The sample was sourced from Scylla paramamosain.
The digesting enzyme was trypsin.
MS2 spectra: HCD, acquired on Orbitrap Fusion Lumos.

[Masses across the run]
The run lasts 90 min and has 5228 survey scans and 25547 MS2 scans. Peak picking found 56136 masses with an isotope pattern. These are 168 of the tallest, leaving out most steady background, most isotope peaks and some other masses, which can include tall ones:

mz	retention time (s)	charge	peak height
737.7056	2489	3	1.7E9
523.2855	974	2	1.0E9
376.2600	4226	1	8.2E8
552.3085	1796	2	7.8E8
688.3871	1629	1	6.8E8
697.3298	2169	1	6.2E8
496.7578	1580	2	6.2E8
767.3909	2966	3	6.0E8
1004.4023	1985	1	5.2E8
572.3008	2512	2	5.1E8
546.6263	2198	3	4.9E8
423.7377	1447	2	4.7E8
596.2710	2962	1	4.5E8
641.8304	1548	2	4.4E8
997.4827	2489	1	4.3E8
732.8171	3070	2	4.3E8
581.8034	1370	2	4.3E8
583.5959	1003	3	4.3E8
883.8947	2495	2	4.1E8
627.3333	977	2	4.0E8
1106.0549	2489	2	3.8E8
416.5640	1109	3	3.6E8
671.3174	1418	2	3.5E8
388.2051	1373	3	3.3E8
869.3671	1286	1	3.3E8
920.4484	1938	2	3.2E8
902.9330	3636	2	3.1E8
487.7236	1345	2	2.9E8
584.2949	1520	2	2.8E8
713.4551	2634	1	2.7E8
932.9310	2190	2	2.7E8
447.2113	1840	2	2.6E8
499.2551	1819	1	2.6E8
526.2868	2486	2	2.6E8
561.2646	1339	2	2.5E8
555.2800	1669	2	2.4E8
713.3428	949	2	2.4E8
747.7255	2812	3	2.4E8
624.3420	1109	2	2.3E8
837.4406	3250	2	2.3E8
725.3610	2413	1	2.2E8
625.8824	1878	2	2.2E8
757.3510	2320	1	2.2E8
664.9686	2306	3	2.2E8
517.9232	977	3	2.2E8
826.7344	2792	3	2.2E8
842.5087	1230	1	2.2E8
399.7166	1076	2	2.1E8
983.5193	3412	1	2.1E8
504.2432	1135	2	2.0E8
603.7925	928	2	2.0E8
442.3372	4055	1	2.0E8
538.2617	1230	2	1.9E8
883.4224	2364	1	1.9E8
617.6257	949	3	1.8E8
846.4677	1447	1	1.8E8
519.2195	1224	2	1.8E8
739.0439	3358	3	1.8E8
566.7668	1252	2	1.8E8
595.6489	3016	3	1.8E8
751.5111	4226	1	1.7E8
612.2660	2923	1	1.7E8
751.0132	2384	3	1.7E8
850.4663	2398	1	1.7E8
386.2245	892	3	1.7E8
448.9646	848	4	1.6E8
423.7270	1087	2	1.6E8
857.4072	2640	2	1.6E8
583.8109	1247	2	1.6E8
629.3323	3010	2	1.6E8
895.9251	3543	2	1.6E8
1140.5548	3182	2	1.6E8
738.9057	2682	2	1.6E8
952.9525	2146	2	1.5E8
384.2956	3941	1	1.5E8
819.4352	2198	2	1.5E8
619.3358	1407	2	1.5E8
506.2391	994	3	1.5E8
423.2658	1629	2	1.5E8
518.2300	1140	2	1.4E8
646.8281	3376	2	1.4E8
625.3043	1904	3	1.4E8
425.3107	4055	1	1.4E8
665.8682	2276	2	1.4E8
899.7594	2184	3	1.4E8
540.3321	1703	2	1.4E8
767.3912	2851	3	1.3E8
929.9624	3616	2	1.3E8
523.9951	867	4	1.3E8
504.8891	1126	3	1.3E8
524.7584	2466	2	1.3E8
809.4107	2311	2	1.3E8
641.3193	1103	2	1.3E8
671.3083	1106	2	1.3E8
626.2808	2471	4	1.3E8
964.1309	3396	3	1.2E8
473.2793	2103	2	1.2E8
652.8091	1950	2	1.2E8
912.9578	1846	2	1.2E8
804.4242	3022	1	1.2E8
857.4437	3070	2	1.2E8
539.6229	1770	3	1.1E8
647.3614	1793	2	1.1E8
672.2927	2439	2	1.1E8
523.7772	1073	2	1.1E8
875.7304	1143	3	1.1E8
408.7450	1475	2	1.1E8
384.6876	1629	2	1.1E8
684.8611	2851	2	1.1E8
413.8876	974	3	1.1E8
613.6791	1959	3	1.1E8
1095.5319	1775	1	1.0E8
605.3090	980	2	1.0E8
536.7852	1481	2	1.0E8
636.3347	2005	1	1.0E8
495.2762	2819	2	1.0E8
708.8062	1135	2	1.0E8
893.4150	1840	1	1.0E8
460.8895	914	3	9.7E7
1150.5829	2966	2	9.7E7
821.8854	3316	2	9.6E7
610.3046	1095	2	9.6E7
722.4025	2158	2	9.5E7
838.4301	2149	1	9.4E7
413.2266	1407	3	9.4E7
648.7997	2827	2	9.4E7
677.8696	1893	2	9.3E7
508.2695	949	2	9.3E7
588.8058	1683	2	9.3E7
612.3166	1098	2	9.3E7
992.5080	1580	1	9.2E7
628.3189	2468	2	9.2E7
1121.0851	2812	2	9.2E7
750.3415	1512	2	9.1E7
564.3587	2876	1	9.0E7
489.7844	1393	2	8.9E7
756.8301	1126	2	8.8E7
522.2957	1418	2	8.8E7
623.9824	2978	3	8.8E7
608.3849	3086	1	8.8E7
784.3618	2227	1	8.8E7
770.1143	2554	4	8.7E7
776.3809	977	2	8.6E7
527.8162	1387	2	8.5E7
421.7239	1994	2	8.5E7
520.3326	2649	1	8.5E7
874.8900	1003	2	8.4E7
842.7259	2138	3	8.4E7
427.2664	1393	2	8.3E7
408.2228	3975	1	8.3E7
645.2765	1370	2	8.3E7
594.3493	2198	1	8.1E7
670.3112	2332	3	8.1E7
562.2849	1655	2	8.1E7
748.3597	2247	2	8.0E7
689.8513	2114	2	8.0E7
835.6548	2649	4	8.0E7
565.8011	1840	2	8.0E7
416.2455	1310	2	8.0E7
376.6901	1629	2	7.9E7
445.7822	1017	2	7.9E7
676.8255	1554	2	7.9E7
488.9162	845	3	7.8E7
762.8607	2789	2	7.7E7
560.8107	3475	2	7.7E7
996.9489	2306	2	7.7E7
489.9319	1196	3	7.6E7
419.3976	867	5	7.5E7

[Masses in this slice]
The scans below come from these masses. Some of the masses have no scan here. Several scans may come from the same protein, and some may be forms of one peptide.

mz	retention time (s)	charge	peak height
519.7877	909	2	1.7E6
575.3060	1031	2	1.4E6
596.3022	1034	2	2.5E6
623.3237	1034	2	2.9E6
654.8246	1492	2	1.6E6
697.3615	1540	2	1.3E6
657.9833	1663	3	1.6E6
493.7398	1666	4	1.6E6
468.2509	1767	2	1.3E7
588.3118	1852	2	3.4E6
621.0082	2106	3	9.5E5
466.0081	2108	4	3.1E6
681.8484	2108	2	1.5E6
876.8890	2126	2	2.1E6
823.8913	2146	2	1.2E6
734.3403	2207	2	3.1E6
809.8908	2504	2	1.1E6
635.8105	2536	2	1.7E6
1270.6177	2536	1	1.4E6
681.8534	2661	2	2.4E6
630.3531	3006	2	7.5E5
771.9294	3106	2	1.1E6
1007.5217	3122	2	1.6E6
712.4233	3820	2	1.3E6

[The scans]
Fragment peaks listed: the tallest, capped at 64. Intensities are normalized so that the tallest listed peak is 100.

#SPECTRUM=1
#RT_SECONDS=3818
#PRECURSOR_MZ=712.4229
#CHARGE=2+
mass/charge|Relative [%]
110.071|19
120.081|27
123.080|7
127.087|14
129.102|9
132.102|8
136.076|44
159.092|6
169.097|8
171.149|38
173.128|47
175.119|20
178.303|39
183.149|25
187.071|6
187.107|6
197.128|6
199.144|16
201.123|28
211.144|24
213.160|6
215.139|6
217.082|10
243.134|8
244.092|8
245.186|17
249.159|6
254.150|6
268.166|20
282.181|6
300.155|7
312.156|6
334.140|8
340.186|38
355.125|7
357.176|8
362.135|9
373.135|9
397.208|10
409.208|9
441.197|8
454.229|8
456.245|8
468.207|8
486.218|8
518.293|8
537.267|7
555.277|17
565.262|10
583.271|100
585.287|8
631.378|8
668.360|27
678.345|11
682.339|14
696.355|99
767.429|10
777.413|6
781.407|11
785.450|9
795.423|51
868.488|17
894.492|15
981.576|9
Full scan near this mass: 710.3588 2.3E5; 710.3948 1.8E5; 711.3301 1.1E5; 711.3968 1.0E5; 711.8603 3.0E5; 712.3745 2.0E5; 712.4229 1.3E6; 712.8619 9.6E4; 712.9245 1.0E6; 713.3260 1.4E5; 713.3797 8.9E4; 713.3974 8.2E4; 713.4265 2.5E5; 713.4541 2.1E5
Best match: unknown

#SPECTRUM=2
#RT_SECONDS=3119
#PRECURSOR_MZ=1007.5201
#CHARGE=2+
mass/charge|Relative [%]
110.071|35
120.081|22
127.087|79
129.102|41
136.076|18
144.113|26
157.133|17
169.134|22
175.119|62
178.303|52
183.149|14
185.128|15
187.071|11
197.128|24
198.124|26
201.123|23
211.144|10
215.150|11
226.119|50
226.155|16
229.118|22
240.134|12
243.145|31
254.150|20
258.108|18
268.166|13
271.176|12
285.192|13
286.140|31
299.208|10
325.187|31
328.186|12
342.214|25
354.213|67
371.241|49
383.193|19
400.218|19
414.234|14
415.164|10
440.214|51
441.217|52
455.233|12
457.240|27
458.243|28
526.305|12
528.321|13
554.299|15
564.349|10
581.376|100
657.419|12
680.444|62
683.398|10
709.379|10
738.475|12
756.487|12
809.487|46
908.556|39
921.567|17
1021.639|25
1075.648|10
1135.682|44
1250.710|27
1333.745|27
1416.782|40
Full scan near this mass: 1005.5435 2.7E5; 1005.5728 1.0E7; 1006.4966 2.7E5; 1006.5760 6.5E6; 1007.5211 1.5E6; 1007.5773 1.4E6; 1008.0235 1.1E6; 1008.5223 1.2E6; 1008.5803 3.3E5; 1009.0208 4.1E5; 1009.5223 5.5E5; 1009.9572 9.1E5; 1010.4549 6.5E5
Best match: LAEGVM[Oxidation]M[Oxidation]DNLVEVPIPVR
Confidence: 99%
Close rivals: n/a
From: Anion exchange protein (O3P69_008263, A0AAW0T0P0)
Assignments:
  175.119 y1
  371.241 y3
  581.376 y5
  680.444 y6
  809.487 y7
  908.556 y8
  1021.639 y9
  1135.682 y10
  1250.710 y11
  185.128 b2
  354.213 y3-NH3
  564.349 y5-NH3
  1333.745 y12-CH4SO
  157.133 a2
  258.108 internal-AEG
  286.140 internal-EGV
  328.186 internal-VEV

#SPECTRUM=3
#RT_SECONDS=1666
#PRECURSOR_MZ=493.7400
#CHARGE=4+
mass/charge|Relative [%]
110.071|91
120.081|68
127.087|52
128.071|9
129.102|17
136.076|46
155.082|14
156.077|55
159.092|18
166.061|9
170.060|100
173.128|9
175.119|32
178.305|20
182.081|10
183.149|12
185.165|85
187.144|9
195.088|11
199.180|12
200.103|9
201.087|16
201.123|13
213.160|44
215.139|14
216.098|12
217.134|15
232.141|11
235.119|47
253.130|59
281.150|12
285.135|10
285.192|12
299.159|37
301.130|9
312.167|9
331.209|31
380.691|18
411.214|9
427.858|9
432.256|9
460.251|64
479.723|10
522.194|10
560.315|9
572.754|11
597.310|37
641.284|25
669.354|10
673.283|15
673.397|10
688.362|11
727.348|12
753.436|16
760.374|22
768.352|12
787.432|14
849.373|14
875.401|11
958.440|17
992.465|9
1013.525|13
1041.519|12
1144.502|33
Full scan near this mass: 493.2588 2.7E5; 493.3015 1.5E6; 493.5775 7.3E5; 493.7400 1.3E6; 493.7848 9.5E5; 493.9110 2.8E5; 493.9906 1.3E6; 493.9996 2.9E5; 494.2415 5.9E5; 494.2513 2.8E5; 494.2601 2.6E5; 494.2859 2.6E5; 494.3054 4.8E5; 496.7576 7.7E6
Best match: VLLGPFHGEM[Oxidation]DYHEVGR
Confidence: 98%
Close rivals: n/a
From: Anion exchange protein (O3P69_008263, A0AAW0T0P0)
Assignments:
  175.119 y1
  232.141 y2
  331.209 y3
  460.251 y4
  597.310 y5
  299.159 y5++
  760.374 y6
  380.691 y6++
  875.401 y7
  673.283 y11++
  213.160 b2
  958.440 y8-CH4SO
  1144.502 y10-CH4SO
  641.284 y11-CH4SO++
  185.165 a2
  127.087 internal-GP-CO
  155.082 internal-GP
  195.088 internal-HG
  285.135 internal-FH
  301.130 internal-YH
  110.071 immonium H
  120.081 immonium F
  136.076 immonium Y

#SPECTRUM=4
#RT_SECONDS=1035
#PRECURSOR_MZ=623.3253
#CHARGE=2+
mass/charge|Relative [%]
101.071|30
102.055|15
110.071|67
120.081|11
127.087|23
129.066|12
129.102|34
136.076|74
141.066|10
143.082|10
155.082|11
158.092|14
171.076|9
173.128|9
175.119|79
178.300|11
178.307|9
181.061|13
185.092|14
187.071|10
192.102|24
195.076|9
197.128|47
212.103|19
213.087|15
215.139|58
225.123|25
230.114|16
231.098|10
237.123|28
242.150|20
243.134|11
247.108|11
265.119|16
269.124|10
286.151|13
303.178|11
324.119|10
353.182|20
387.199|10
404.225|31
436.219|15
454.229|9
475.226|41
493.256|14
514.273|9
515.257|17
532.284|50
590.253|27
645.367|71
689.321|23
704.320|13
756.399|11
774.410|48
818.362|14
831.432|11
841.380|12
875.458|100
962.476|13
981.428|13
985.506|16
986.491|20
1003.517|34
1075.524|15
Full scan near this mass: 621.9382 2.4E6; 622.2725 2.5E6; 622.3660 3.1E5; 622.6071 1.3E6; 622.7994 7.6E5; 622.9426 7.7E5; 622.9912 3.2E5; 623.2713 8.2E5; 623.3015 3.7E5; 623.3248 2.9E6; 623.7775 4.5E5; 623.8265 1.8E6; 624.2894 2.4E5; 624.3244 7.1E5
Best match: ELQTEIQTQR
Confidence: 99%
Close rivals: n/a
From: Cartilage oligomeric matrix protein (O3P69_018961, A0AAW0SIJ1)
Assignments:
  175.119 y1
  303.178 y2
  404.225 y3
  532.284 y4
  645.367 y5
  774.410 y6
  875.458 y7
  1003.517 y8
  243.134 b2
  158.092 y1-NH3
  286.151 y2-NH3
  387.199 y3-NH3
  514.273 y4-H2O
  515.257 y4-NH3
  756.399 y6-H2O
  985.506 y8-H2O
  986.491 y8-NH3
  493.256 y8-H2O++
  225.123 b2-H2O
  353.182 b3-H2O
  454.229 b4-H2O
  102.055 a1
  215.139 a2
  212.103 internal-QT-H2O
  213.087 internal-TE-H2O
  230.114 internal-QT
  231.098 internal-TE
  242.150 internal-LQ
  101.071 immonium Q

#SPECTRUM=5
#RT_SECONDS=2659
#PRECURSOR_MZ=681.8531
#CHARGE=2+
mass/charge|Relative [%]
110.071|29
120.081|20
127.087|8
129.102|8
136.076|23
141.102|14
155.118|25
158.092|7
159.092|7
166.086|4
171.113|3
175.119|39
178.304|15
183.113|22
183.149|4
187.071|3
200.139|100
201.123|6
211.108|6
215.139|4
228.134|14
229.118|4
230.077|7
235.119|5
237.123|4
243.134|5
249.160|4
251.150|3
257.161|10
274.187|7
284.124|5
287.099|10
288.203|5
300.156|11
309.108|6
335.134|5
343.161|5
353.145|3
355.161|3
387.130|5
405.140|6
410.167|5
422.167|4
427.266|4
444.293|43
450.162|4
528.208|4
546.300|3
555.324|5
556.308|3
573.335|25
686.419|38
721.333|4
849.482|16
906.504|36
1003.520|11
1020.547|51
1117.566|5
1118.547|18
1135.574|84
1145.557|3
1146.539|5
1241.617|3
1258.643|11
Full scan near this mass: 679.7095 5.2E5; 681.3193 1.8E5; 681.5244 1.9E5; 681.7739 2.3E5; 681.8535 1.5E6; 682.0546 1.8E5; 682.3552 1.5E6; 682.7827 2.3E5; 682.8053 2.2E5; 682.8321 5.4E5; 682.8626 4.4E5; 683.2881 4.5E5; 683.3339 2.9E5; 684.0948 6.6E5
Best match: NIDNGYLEGLVR
Confidence: 99%
Close rivals: n/a
From: Uncharacterized protein (O3P69_002800, A0AAW0UMC1)
Assignments:
  175.119 y1
  274.187 y2
  444.293 y4
  573.335 y5
  686.419 y6
  849.482 y7
  906.504 y8
  1020.547 y9
  1135.574 y10
  228.134 b2
  343.161 b3
  158.092 y1-NH3
  257.161 y2-NH3
  427.266 y4-NH3
  555.324 y5-H2O
  556.308 y5-NH3
  1003.520 y9-NH3
  1117.566 y10-H2O
  1118.547 y10-NH3
  211.108 b2-NH3
  200.139 a2
  171.113 internal-GL
  187.071 internal-EG
  201.123 internal-ID-CO
  215.139 internal-LE-CO
  229.118 internal-ID
  230.077 internal-DN
  243.134 internal-LE
  287.099 internal-DNG
  300.156 internal-LEG
  335.134 internal-NGY
  450.162 internal-DNGY
  136.076 immonium Y

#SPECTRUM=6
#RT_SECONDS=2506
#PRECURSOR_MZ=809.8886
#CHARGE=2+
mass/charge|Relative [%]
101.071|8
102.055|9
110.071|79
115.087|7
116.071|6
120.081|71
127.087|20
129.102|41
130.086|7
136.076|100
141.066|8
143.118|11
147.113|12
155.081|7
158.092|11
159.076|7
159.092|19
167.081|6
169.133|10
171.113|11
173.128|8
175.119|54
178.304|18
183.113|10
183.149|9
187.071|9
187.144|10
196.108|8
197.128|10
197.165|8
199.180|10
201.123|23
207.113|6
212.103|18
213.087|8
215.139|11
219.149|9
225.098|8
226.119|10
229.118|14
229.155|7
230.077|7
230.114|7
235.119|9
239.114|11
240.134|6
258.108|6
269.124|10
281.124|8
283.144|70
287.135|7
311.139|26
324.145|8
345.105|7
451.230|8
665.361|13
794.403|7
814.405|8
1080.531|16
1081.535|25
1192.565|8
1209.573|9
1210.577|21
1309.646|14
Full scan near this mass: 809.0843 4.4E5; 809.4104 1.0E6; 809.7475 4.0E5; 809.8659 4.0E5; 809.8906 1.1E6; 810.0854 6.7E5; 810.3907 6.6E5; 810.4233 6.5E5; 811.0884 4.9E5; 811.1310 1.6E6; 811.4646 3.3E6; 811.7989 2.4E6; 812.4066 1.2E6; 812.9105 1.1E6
Best match: YFVEGTQETLFER
Confidence: 99%
Close rivals: n/a
From: 3-hydroxyanthranilate 3,4-dioxygenase (O3P69_000877, A0AAW0UV65)
Assignments:
  175.119 y1
  451.230 y3
  665.361 y5
  794.403 y6
  1080.531 y9
  1209.573 y10
  311.139 b2
  158.092 y1-NH3
  287.135 y2-NH3
  283.144 a2
  101.071 immonium Q
  102.055 immonium E
  120.081 immonium F
  136.076 immonium Y

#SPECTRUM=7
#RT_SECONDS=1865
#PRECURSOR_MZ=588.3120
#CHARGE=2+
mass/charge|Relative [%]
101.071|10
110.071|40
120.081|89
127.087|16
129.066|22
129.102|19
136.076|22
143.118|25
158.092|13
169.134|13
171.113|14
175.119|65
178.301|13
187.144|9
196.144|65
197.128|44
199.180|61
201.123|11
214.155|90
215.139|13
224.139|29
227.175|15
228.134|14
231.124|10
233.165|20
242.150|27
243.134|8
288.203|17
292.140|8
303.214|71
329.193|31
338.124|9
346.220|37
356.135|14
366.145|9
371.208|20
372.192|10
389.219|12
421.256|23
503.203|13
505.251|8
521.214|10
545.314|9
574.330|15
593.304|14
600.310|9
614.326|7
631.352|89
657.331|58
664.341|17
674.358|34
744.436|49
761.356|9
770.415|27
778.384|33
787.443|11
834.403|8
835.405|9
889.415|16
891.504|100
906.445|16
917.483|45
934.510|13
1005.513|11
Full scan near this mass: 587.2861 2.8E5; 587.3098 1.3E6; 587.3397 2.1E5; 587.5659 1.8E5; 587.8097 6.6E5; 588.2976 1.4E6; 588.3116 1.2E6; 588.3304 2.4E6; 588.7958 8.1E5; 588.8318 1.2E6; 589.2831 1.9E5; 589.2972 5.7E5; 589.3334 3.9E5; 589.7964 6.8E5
Best match: GIVQNAGDVFR
Confidence: 99%
Close rivals: n/a
From: Hyaluronidase (O3P69_016102, A0AAW0TBH8)
Assignments:
  175.119 y1
  421.256 y3
  593.304 y5
  664.341 y6
  778.384 y7
  906.445 y8
  1005.513 y9
  171.113 b2
  158.092 y1-NH3
  761.356 y7-NH3
  889.415 y8-NH3
  143.118 a2
  101.071 immonium Q
  120.081 immonium F

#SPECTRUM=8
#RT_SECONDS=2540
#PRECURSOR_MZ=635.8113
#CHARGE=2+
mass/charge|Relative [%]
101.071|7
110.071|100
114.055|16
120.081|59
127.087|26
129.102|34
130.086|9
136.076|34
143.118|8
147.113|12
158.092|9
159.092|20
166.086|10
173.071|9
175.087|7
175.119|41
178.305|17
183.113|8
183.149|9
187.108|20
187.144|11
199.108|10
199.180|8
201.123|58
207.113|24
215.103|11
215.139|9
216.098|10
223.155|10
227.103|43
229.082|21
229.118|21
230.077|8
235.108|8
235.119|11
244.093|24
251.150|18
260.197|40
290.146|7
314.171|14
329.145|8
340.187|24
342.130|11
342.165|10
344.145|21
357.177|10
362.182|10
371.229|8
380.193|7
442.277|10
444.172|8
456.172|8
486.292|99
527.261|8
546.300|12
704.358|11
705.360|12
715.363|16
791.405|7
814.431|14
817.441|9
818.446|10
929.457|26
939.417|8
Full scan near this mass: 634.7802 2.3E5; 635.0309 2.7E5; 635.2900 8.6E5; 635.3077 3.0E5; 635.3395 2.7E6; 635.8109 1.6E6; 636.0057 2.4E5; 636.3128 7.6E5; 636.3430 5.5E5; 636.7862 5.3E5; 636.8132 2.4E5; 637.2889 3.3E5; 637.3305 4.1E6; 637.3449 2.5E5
Best match: [Acetyl]-ADIDVNDPELK
Confidence: 99%
Close rivals: n/a
From: Myosin heavy chain (O3P69_008208, A0AAW0T1N7)
Assignments:
  147.113 y1
  260.197 y2
  486.292 y4
  715.363 y6
  814.431 y7
  929.457 y8
  114.055 b1
  229.082 b2
  342.165 b3
  129.102 y1-H2O
  130.086 y1-NH3
  371.229 y3-H2O
  314.171 a3
  329.145 internal-DVN
  340.187 internal-PEL
  342.130 internal-DPE
  344.145 internal-DID
  444.172 internal-DVND
  456.172 internal-NDPE

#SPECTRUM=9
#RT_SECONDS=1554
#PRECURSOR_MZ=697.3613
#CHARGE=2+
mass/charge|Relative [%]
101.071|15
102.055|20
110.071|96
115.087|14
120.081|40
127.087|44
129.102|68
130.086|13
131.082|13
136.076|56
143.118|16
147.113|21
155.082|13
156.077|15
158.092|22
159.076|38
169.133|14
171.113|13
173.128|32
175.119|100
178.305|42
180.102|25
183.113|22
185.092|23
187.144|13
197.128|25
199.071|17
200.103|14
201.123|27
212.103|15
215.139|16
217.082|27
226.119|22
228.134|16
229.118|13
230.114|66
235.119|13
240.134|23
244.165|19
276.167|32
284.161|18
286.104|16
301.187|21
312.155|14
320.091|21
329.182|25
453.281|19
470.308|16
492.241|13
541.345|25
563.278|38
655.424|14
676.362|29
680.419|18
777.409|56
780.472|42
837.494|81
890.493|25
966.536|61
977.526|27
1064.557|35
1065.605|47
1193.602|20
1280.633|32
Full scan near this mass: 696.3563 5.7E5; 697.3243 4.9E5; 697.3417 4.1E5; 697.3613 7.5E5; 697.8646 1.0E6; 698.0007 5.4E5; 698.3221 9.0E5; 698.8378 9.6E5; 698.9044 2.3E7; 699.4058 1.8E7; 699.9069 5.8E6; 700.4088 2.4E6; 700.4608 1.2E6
Best match: ISESSLTIASETR
Confidence: 99%
Close rivals: n/a
From: LIM zinc-binding domain-containing protein (O3P69_020870, A0AAW0TN78)
Assignments:
  175.119 y1
  276.167 y2
  492.241 y4
  563.278 y5
  676.362 y6
  777.409 y7
  890.493 y8
  977.526 y9
  1064.557 y10
  1193.602 y11
  1280.633 y12
  201.123 b2
  158.092 y1-NH3
  183.113 b2-H2O
  312.155 b3-H2O
  173.128 a2
  102.055 immonium E

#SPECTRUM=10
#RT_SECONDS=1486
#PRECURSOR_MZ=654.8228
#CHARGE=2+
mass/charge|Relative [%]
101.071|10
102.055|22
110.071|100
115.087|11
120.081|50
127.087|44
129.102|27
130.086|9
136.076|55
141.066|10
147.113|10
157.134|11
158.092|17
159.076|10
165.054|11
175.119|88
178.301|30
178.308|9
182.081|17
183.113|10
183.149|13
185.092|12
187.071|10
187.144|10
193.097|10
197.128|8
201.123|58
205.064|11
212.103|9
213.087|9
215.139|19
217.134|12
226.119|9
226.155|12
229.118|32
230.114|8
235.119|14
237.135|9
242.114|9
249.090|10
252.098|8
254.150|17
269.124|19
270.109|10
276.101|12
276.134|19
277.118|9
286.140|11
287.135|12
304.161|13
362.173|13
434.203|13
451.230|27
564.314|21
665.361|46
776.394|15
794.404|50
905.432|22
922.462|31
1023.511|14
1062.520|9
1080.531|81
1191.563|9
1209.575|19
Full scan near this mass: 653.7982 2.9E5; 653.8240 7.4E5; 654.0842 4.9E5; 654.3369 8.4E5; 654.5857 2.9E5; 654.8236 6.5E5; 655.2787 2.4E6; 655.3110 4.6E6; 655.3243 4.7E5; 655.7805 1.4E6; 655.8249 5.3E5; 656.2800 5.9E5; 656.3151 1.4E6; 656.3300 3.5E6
Relative to scan 6, this peptide measures about 310.13 Da lighter. The peaks in common include scan 6's y1, y3, y5, y6, y9 and y10.
Best match: VEGTQETLFER
Confidence: 99%
Close rivals: n/a
From: 3-hydroxyanthranilate 3,4-dioxygenase (O3P69_000877, A0AAW0UV65)
Assignments:
  175.119 y1
  304.161 y2
  451.230 y3
  564.314 y4
  665.361 y5
  794.404 y6
  922.462 y7
  1023.511 y8
  1080.531 y9
  1209.575 y10
  229.118 b2
  286.140 b3
  158.092 y1-NH3
  287.135 y2-NH3
  434.203 y3-NH3
  776.394 y6-H2O
  905.432 y7-NH3
  1062.520 y9-H2O
  1191.563 y10-H2O
  201.123 a2
  141.066 internal-GT-H2O
  159.076 internal-GT
  187.071 internal-EG
  187.144 internal-TL-CO
  197.128 internal-TL-H2O
  212.103 internal-TQ-H2O
  215.139 internal-TL
  230.114 internal-TQ
  277.118 internal-FE
  101.071 immonium Q
  102.055 immonium E
  120.081 immonium F

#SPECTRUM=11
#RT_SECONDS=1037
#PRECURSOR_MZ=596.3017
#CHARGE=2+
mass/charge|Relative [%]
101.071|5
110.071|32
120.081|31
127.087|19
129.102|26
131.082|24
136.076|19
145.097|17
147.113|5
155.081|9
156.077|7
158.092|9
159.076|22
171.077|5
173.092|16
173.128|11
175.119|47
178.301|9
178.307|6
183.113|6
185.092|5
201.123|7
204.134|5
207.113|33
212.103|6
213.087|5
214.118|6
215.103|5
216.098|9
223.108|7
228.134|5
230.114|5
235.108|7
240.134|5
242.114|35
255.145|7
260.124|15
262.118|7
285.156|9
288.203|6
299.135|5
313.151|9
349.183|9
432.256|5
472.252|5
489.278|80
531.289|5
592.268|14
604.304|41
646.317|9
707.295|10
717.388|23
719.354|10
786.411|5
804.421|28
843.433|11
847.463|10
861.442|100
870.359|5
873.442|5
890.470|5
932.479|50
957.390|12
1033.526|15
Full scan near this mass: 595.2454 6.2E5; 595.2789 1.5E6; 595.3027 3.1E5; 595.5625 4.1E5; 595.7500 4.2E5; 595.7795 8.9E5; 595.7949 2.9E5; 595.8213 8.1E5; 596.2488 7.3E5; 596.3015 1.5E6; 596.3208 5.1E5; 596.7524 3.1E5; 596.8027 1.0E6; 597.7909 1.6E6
Best match: SATAGSLDGGSLR
Confidence: 99%
Close rivals: n/a
From: Anion exchange protein (O3P69_008263, A0AAW0T0P0)
Assignments:
  175.119 y1
  288.203 y2
  432.256 y4
  489.278 y5
  604.304 y6
  717.388 y7
  804.421 y8
  861.442 y9
  932.479 y10
  1033.526 y11
  159.076 b2
  260.124 b3
  158.092 y1-NH3
  472.252 y5-NH3
  786.411 y8-H2O
  843.433 y9-H2O
  242.114 b3-H2O
  313.151 b4-H2O
  131.082 a2
  145.097 internal-AT-CO
  155.081 internal-AT-H2O
  173.092 internal-AT
  173.128 internal-SL-CO
  183.113 internal-SL-H2O
  201.123 internal-SL
  212.103 internal-TAG-H2O
  216.098 internal-AGS
  230.114 internal-TAG

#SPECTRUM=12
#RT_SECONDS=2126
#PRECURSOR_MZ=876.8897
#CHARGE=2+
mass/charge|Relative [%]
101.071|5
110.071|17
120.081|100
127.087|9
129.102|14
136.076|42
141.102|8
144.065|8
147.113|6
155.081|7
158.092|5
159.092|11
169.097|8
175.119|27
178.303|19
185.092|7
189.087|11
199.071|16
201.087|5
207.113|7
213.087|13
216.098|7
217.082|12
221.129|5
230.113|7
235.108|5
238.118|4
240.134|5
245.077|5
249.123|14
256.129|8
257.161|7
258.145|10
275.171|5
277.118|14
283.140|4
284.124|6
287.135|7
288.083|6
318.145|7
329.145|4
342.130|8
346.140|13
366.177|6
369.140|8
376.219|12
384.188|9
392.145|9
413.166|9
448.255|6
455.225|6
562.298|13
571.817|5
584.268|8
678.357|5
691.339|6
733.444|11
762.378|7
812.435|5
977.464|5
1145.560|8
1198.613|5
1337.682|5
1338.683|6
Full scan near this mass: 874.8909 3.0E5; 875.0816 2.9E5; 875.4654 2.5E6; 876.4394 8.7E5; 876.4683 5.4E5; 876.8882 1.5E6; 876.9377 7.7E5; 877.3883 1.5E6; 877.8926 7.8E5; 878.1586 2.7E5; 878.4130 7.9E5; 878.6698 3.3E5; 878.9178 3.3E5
Best match: DTFEDPASQAEWTQK
Confidence: 99%
Close rivals: n/a
From: Myosin heavy chain (O3P69_008208, A0AAW0T1N7)
Assignments:
  147.113 y1
  275.171 y2
  376.219 y3
  562.298 y4
  691.339 y5
  762.378 y6
  977.464 y8
  1145.560 y10
  217.082 b2
  129.102 y1-H2O
  257.161 y2-H2O
  258.145 y2-NH3
  199.071 b2-H2O
  346.140 b3-H2O
  189.087 a2
  238.118 internal-PAS-H2O
  256.129 internal-PAS
  284.124 internal-DPA
  287.135 internal-ASQ
  329.145 internal-QAE
  342.130 internal-EDP
  384.188 internal-PASQ
  392.145 internal-FED
  413.166 internal-EDPA
  455.225 internal-PASQA
  584.268 internal-PASQAE
  101.071 immonium Q
  120.081 immonium F
  159.092 immonium W

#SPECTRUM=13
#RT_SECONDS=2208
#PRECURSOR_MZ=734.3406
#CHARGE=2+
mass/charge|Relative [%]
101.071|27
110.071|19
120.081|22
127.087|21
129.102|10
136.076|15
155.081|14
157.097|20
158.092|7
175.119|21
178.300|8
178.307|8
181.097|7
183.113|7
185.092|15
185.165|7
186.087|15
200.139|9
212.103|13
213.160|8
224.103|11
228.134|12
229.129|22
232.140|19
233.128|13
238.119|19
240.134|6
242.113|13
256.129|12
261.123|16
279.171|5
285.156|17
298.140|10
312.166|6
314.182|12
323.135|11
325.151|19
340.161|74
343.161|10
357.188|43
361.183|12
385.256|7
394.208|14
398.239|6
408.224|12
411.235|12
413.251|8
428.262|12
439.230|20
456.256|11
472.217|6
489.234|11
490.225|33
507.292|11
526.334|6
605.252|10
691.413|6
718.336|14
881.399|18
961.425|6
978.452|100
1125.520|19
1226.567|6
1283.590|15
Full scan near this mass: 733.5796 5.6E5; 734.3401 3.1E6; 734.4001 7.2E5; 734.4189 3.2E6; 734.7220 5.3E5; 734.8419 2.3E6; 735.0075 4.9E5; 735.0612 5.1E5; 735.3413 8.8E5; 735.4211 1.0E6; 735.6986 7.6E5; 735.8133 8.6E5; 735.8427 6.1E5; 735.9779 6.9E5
Best match: SPGTFPYLDEEGR
Confidence: 99%
Close rivals: n/a
From: Hyaluronidase (O3P69_016102, A0AAW0TBH8)
Assignments:
  175.119 y1
  232.140 y2
  361.183 y3
  605.252 y5
  718.336 y6
  881.399 y7
  1125.520 y9
  1226.567 y10
  1283.590 y11
  185.092 b2
  242.113 b3
  343.161 b4
  490.225 b5
  978.452 b9
  158.092 y1-NH3
  961.425 y8-NH3
  224.103 b3-H2O
  325.151 b4-H2O
  472.217 b5-H2O
  157.097 a2
  127.087 internal-PG-CO
  155.081 internal-PG
  233.128 internal-PY-CO
  238.119 internal-PGT-H2O
  256.129 internal-PGT
  261.123 internal-PY
  489.234 internal-PYLD
  120.081 immonium F
  136.076 immonium Y

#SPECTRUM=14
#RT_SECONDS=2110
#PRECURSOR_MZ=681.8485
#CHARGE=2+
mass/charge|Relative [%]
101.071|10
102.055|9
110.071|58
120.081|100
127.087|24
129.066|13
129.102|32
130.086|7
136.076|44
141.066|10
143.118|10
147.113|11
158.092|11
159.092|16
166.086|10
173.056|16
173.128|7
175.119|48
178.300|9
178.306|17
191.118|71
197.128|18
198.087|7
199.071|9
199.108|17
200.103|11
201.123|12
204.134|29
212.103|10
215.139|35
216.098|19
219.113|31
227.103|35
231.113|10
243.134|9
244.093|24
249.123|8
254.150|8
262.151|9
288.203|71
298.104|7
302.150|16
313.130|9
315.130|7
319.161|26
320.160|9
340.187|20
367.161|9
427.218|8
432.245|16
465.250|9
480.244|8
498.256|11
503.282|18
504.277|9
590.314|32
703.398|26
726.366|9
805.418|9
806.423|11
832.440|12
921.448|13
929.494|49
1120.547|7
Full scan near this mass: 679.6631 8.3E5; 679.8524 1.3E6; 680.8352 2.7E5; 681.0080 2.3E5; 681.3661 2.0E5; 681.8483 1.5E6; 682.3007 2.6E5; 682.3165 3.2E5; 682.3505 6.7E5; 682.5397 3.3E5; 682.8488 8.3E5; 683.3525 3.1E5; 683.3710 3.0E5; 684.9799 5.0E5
Best match: AFTNPELSALDGK
Confidence: 99%
Close rivals: n/a
From: Anion exchange protein (O3P69_008263, A0AAW0T0P0)
Assignments:
  147.113 y1
  204.134 y2
  319.161 y3
  432.245 y4
  503.282 y5
  590.314 y6
  703.398 y7
  832.440 y8
  929.494 y9
  465.250 y9++
  219.113 b2
  320.160 b3
  129.102 y1-H2O
  130.086 y1-NH3
  302.150 b3-H2O
  191.118 a2
  340.187 internal-PEL
  427.218 internal-PELS
  498.256 internal-PELSA
  102.055 immonium E
  120.081 immonium F

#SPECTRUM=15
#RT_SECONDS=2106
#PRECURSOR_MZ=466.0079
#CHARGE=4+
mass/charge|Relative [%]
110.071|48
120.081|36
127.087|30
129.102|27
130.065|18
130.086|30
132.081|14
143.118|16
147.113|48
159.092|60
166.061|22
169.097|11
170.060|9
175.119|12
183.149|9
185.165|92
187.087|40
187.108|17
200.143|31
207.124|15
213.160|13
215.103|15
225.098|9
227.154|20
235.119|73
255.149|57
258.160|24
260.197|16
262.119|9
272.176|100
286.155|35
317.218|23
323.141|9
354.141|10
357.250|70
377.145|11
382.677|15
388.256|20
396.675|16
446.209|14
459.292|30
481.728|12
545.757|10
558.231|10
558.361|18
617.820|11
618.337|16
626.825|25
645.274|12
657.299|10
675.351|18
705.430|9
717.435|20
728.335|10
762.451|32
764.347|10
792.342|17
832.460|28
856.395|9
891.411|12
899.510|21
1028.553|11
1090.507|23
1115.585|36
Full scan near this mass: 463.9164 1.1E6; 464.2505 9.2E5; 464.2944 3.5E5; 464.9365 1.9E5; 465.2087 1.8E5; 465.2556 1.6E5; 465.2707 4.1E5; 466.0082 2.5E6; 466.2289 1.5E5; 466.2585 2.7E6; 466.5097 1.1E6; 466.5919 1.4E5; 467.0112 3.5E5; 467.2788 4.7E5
Best match: LVWIPHSEHGFVAAGIK
Confidence: 99%
Close rivals: n/a
From: Myosin heavy chain (O3P69_008208, A0AAW0T1N7)
Assignments:
  147.113 y1
  260.197 y2
  317.218 y3
  388.256 y4
  459.292 y5
  558.361 y6
  705.430 y7
  762.451 y8
  899.510 y9
  1028.553 y10
  1115.585 y11
  626.825 y12++
  675.351 y13++
  213.160 b2
  129.102 y1-H2O
  130.086 y1-NH3
  617.820 y12-H2O++
  185.165 a2
  354.141 internal-HSE
  645.274 internal-PHSEHG
  110.071 immonium H
  120.081 immonium F
  159.092 immonium W

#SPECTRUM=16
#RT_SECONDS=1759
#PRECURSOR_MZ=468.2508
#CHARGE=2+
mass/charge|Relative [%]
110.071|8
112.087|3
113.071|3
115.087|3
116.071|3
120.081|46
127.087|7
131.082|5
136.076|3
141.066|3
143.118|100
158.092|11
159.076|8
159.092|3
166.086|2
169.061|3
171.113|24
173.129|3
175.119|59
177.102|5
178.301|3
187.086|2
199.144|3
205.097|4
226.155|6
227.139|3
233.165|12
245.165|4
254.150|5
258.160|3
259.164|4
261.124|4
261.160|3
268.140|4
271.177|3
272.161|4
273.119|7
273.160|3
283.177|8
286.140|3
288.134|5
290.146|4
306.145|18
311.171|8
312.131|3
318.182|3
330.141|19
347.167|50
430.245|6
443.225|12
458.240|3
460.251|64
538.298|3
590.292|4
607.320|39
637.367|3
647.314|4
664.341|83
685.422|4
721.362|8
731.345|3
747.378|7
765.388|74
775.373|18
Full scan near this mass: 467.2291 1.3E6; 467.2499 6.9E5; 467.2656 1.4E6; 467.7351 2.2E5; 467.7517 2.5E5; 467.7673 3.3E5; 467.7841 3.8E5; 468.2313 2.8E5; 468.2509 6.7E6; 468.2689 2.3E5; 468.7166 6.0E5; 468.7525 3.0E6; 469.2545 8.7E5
Best match: ISAGFGDLR
Confidence: 70%
Close rivals: n/a
From: TBC1 domain family member 23 (O3P69_019921, A0AAW0SJ84), if the peptide is right
Assignments:
  175.119 y1
  460.251 y4
  607.320 y5
  664.341 y6
  272.161 b3
  158.092 y1-NH3
  271.177 y2-NH3
  443.225 y4-NH3
  590.292 y5-NH3
  647.314 y6-NH3
  254.150 b3-H2O
  311.171 b4-H2O
  458.240 b5-H2O
  173.129 a2
  131.082 internal-SA-CO
  141.066 internal-SA-H2O
  159.076 internal-SA
  177.102 internal-GF-CO
  205.097 internal-GF
  286.140 internal-GDL
  112.087 immonium R-NH3
  120.081 immonium F

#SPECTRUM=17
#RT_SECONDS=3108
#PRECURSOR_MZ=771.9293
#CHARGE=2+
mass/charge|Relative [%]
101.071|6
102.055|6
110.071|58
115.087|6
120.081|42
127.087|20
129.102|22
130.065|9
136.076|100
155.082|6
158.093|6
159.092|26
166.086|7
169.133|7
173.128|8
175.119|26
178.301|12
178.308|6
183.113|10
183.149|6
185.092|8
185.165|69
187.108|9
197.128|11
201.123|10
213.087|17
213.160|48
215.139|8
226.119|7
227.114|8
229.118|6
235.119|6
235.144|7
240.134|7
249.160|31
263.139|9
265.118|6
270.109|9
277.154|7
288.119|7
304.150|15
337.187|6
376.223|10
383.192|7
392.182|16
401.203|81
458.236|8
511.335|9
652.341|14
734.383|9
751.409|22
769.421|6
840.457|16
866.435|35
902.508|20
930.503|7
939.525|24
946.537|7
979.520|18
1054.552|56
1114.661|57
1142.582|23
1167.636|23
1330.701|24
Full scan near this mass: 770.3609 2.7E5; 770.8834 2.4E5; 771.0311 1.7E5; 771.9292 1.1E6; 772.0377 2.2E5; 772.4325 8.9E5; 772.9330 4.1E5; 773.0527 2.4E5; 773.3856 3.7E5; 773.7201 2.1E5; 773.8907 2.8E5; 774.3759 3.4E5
Best match: LVYIDVSRPVPN[Deamidated]GL
Confidence: 95%
Close rivals: n/a
From: Cartilage oligomeric matrix protein (O3P69_018961, A0AAW0SIJ1)
Assignments:
  304.150 y3
  401.203 y4
  840.457 y8
  939.525 y9
  1054.552 y10
  1167.636 y11
  1330.701 y12
  213.160 b2
  376.223 b3
  946.537 b8
  383.192 y4-H2O
  185.165 a2
  270.109 internal-PN[Deamidated]G
  392.182 internal-YID
  458.236 internal-DVSR
  136.076 immonium Y

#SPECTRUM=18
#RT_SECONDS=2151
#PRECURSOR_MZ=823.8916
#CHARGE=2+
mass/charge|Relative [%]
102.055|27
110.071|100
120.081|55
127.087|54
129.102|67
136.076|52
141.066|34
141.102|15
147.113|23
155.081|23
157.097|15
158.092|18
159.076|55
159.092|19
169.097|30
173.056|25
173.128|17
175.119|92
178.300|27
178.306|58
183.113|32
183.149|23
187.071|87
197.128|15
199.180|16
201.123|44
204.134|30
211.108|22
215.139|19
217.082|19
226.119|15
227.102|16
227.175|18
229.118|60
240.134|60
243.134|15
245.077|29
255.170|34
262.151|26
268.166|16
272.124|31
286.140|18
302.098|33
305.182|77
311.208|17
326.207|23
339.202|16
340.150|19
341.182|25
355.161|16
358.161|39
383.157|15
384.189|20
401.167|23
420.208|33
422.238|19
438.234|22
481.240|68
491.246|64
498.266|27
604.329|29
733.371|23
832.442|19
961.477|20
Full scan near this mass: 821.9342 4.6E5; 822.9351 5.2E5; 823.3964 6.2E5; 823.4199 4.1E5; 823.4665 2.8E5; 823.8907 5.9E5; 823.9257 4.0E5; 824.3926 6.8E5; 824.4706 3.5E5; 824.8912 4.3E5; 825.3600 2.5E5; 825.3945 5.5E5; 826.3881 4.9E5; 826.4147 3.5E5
Best match: GEVGDEVEVEIADTGK
Confidence: 99%
Close rivals: n/a
From: Myosin heavy chain (O3P69_008208, A0AAW0T1N7)
Assignments:
  147.113 y1
  204.134 y2
  305.182 y3
  420.208 y4
  491.246 y5
  604.329 y6
  733.371 y7
  832.442 y8
  961.477 y9
  481.240 y9++
  187.071 b2
  286.140 b3
  129.102 y1-H2O
  159.076 a2
  272.124 internal-VGD
  302.098 internal-GDE
  340.150 internal-EVE-H2O
  358.161 internal-EVE
  401.167 internal-EVGD
  102.055 immonium E

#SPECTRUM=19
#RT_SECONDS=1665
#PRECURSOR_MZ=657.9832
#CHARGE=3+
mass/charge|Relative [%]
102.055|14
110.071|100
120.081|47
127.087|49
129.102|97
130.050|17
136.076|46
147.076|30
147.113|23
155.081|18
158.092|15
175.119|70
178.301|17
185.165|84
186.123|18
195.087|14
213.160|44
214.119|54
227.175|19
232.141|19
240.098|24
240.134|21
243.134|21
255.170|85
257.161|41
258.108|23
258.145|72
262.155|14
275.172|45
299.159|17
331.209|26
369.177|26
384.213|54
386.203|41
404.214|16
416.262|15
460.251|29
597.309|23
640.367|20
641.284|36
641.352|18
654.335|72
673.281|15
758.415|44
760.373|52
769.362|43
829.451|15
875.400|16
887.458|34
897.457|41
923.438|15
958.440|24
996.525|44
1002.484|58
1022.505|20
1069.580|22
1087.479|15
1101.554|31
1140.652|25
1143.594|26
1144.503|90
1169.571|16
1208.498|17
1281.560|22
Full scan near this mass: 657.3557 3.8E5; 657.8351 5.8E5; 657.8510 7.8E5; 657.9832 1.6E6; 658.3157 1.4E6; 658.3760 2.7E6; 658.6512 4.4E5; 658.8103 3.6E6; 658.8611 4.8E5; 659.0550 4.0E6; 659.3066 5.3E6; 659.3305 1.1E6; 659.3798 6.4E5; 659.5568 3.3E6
The same neutral mass as scan 3, at another charge and at about the same time. Shared peaks include scan 3's y2, y3, y4, y5, y5++, y6, y7 and y11++.
Best match: VLLGPFHGEM[Oxidation]DYHEVGR
Confidence: 99%
Close rivals: n/a
From: Anion exchange protein (O3P69_008263, A0AAW0T0P0)
Assignments:
  175.119 y1
  232.141 y2
  331.209 y3
  460.251 y4
  597.309 y5
  299.159 y5++
  760.373 y6
  875.400 y7
  1208.498 y10
  673.281 y11++
  213.160 b2
  158.092 y1-NH3
  958.440 y8-CH4SO
  1087.479 y9-CH4SO
  1144.503 y10-CH4SO
  1281.560 y11-CH4SO
  641.284 y11-CH4SO++
  185.165 a2
  102.055 immonium E
  110.071 immonium H
  120.081 immonium F
  136.076 immonium Y

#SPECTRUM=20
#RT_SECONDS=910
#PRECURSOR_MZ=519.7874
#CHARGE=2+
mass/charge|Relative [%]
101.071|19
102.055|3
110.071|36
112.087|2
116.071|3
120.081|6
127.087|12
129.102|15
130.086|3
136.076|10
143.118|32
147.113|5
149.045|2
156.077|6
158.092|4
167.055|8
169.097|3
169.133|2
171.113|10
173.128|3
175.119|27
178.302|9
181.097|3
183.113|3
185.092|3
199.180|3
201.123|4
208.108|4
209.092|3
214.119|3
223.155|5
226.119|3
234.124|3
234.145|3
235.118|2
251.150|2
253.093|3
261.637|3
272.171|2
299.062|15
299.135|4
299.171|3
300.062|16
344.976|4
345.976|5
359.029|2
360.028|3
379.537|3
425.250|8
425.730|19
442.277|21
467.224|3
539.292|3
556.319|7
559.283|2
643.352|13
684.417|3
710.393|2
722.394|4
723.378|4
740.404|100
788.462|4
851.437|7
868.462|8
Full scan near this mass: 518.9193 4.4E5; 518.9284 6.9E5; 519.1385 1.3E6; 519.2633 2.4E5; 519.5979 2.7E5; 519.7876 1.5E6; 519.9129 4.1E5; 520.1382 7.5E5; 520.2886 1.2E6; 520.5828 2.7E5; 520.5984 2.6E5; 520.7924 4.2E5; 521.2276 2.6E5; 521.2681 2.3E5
Best match: GIQPSNPAVR
Confidence: 99%
Close rivals: n/a
From: Anion exchange protein (O3P69_008263, A0AAW0T0P0)
Assignments:
  175.119 y1
  442.277 y4
  556.319 y5
  643.352 y6
  740.404 y7
  868.462 y8
  171.113 b2
  299.171 b3
  158.092 y1-NH3
  425.250 y4-NH3
  539.292 y5-NH3
  722.394 y7-H2O
  723.378 y7-NH3
  851.437 y8-NH3
  425.730 y8-H2O++
  143.118 a2
  169.097 internal-PA
  185.092 internal-PS
  226.119 internal-QP
  299.135 internal-PSN
  467.224 internal-PSNPA
  101.071 immonium Q
  112.087 immonium R-NH3

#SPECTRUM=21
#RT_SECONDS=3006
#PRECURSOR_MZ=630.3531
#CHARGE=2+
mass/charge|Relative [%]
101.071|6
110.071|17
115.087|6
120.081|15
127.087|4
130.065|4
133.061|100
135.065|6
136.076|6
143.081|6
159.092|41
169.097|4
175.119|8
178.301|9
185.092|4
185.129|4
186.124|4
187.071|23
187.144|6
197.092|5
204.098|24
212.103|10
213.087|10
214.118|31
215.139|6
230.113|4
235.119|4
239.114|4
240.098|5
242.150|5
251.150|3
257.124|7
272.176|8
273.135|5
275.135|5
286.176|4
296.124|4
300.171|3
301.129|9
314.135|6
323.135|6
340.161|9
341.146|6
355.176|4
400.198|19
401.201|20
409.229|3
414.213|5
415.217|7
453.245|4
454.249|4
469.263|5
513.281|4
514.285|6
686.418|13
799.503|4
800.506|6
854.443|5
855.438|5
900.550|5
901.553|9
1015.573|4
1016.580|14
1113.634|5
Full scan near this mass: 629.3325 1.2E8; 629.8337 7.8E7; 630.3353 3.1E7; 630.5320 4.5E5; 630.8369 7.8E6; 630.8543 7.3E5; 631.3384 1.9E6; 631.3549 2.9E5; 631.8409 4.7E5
Best match: FPDTIGLVIER
Confidence: 90%
Close rivals: n/a
From: 3-hydroxyanthranilate 3,4-dioxygenase (O3P69_000877, A0AAW0UV65)
Assignments:
  175.119 y1
  686.418 y6
  799.503 y7
  900.550 y8
  1015.573 y9
  120.081 immonium F

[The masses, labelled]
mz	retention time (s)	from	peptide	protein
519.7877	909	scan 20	GIQPSNPAVR	Anion exchange protein (A0AAW0T0P0)
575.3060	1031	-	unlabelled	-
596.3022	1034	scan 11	SATAGSLDGGSLR	Anion exchange protein (A0AAW0T0P0)
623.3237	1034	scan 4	ELQTEIQTQR	Cartilage oligomeric matrix protein (A0AAW0SIJ1)
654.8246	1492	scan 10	VEGTQETLFER	3-hydroxyanthranilate 3,4-dioxygenase (A0AAW0UV65)
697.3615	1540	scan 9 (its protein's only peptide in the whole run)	ISESSLTIASETR	LIM zinc-binding domain-containing protein (A0AAW0TN78) (rests on one peptide)
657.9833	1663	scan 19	VLLGPFHGEM[Oxidation]DYHEVGR	Anion exchange protein (A0AAW0T0P0)
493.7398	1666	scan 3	VLLGPFHGEM[Oxidation]DYHEVGR	Anion exchange protein (A0AAW0T0P0)
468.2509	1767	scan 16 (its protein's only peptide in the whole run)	ISAGFGDLR (uncertain)	TBC1 domain family member 23 (A0AAW0SJ84), if the peptide is right (rests on one peptide)
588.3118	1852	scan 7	GIVQNAGDVFR	Hyaluronidase (A0AAW0TBH8)
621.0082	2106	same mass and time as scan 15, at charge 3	LVWIPHSEHGFVAAGIK	Myosin heavy chain (A0AAW0T1N7)
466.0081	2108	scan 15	LVWIPHSEHGFVAAGIK	Myosin heavy chain (A0AAW0T1N7)
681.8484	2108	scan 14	AFTNPELSALDGK	Anion exchange protein (A0AAW0T0P0)
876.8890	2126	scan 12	DTFEDPASQAEWTQK	Myosin heavy chain (A0AAW0T1N7)
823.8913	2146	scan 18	GEVGDEVEVEIADTGK	Myosin heavy chain (A0AAW0T1N7)
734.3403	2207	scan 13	SPGTFPYLDEEGR	Hyaluronidase (A0AAW0TBH8)
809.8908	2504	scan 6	YFVEGTQETLFER	3-hydroxyanthranilate 3,4-dioxygenase (A0AAW0UV65)
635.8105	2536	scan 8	[Acetyl]-ADIDVNDPELK	Myosin heavy chain (A0AAW0T1N7)
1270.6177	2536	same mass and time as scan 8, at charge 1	[Acetyl]-ADIDVNDPELK	Myosin heavy chain (A0AAW0T1N7)
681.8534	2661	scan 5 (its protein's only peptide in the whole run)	NIDNGYLEGLVR	Uncharacterized protein (A0AAW0UMC1) (rests on one peptide)
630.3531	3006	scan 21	FPDTIGLVIER	3-hydroxyanthranilate 3,4-dioxygenase (A0AAW0UV65)
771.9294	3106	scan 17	LVYIDVSRPVPN[Deamidated]GL	Cartilage oligomeric matrix protein (A0AAW0SIJ1)
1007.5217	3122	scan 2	LAEGVM[Oxidation]M[Oxidation]DNLVEVPIPVR	Anion exchange protein (A0AAW0T0P0)
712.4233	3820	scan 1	unlabelled	-

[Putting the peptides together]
- Scans 2, 3, 11, 14, 19 and 20: 5 peptides of Anion exchange protein (O3P69_008263, A0AAW0T0P0). These scans cover residues 655-667, 773-790, 794-810, 1218-1227 and 1458-1470 of its 1548 residues.
- Scans 4 and 17: 2 peptides of Cartilage oligomeric matrix protein (O3P69_018961, A0AAW0SIJ1). These scans cover residues 109-118 and 896-909 of its 909 residues.
- Scans 6, 10 and 21: 3 peptides of 3-hydroxyanthranilate 3,4-dioxygenase (O3P69_000877, A0AAW0UV65). These scans cover residues 127-137 and 149-161 of its 324 residues.
- Scans 7 and 13: 2 peptides of Hyaluronidase (O3P69_016102, A0AAW0TBH8). These scans cover residues 145-155 and 164-176 of its 478 residues.
- Scans 8, 12, 15 and 18: 4 peptides of Myosin heavy chain (O3P69_008208, A0AAW0T1N7). These scans cover residues 2-12, 19-33 and 35-67 of its 280 residues.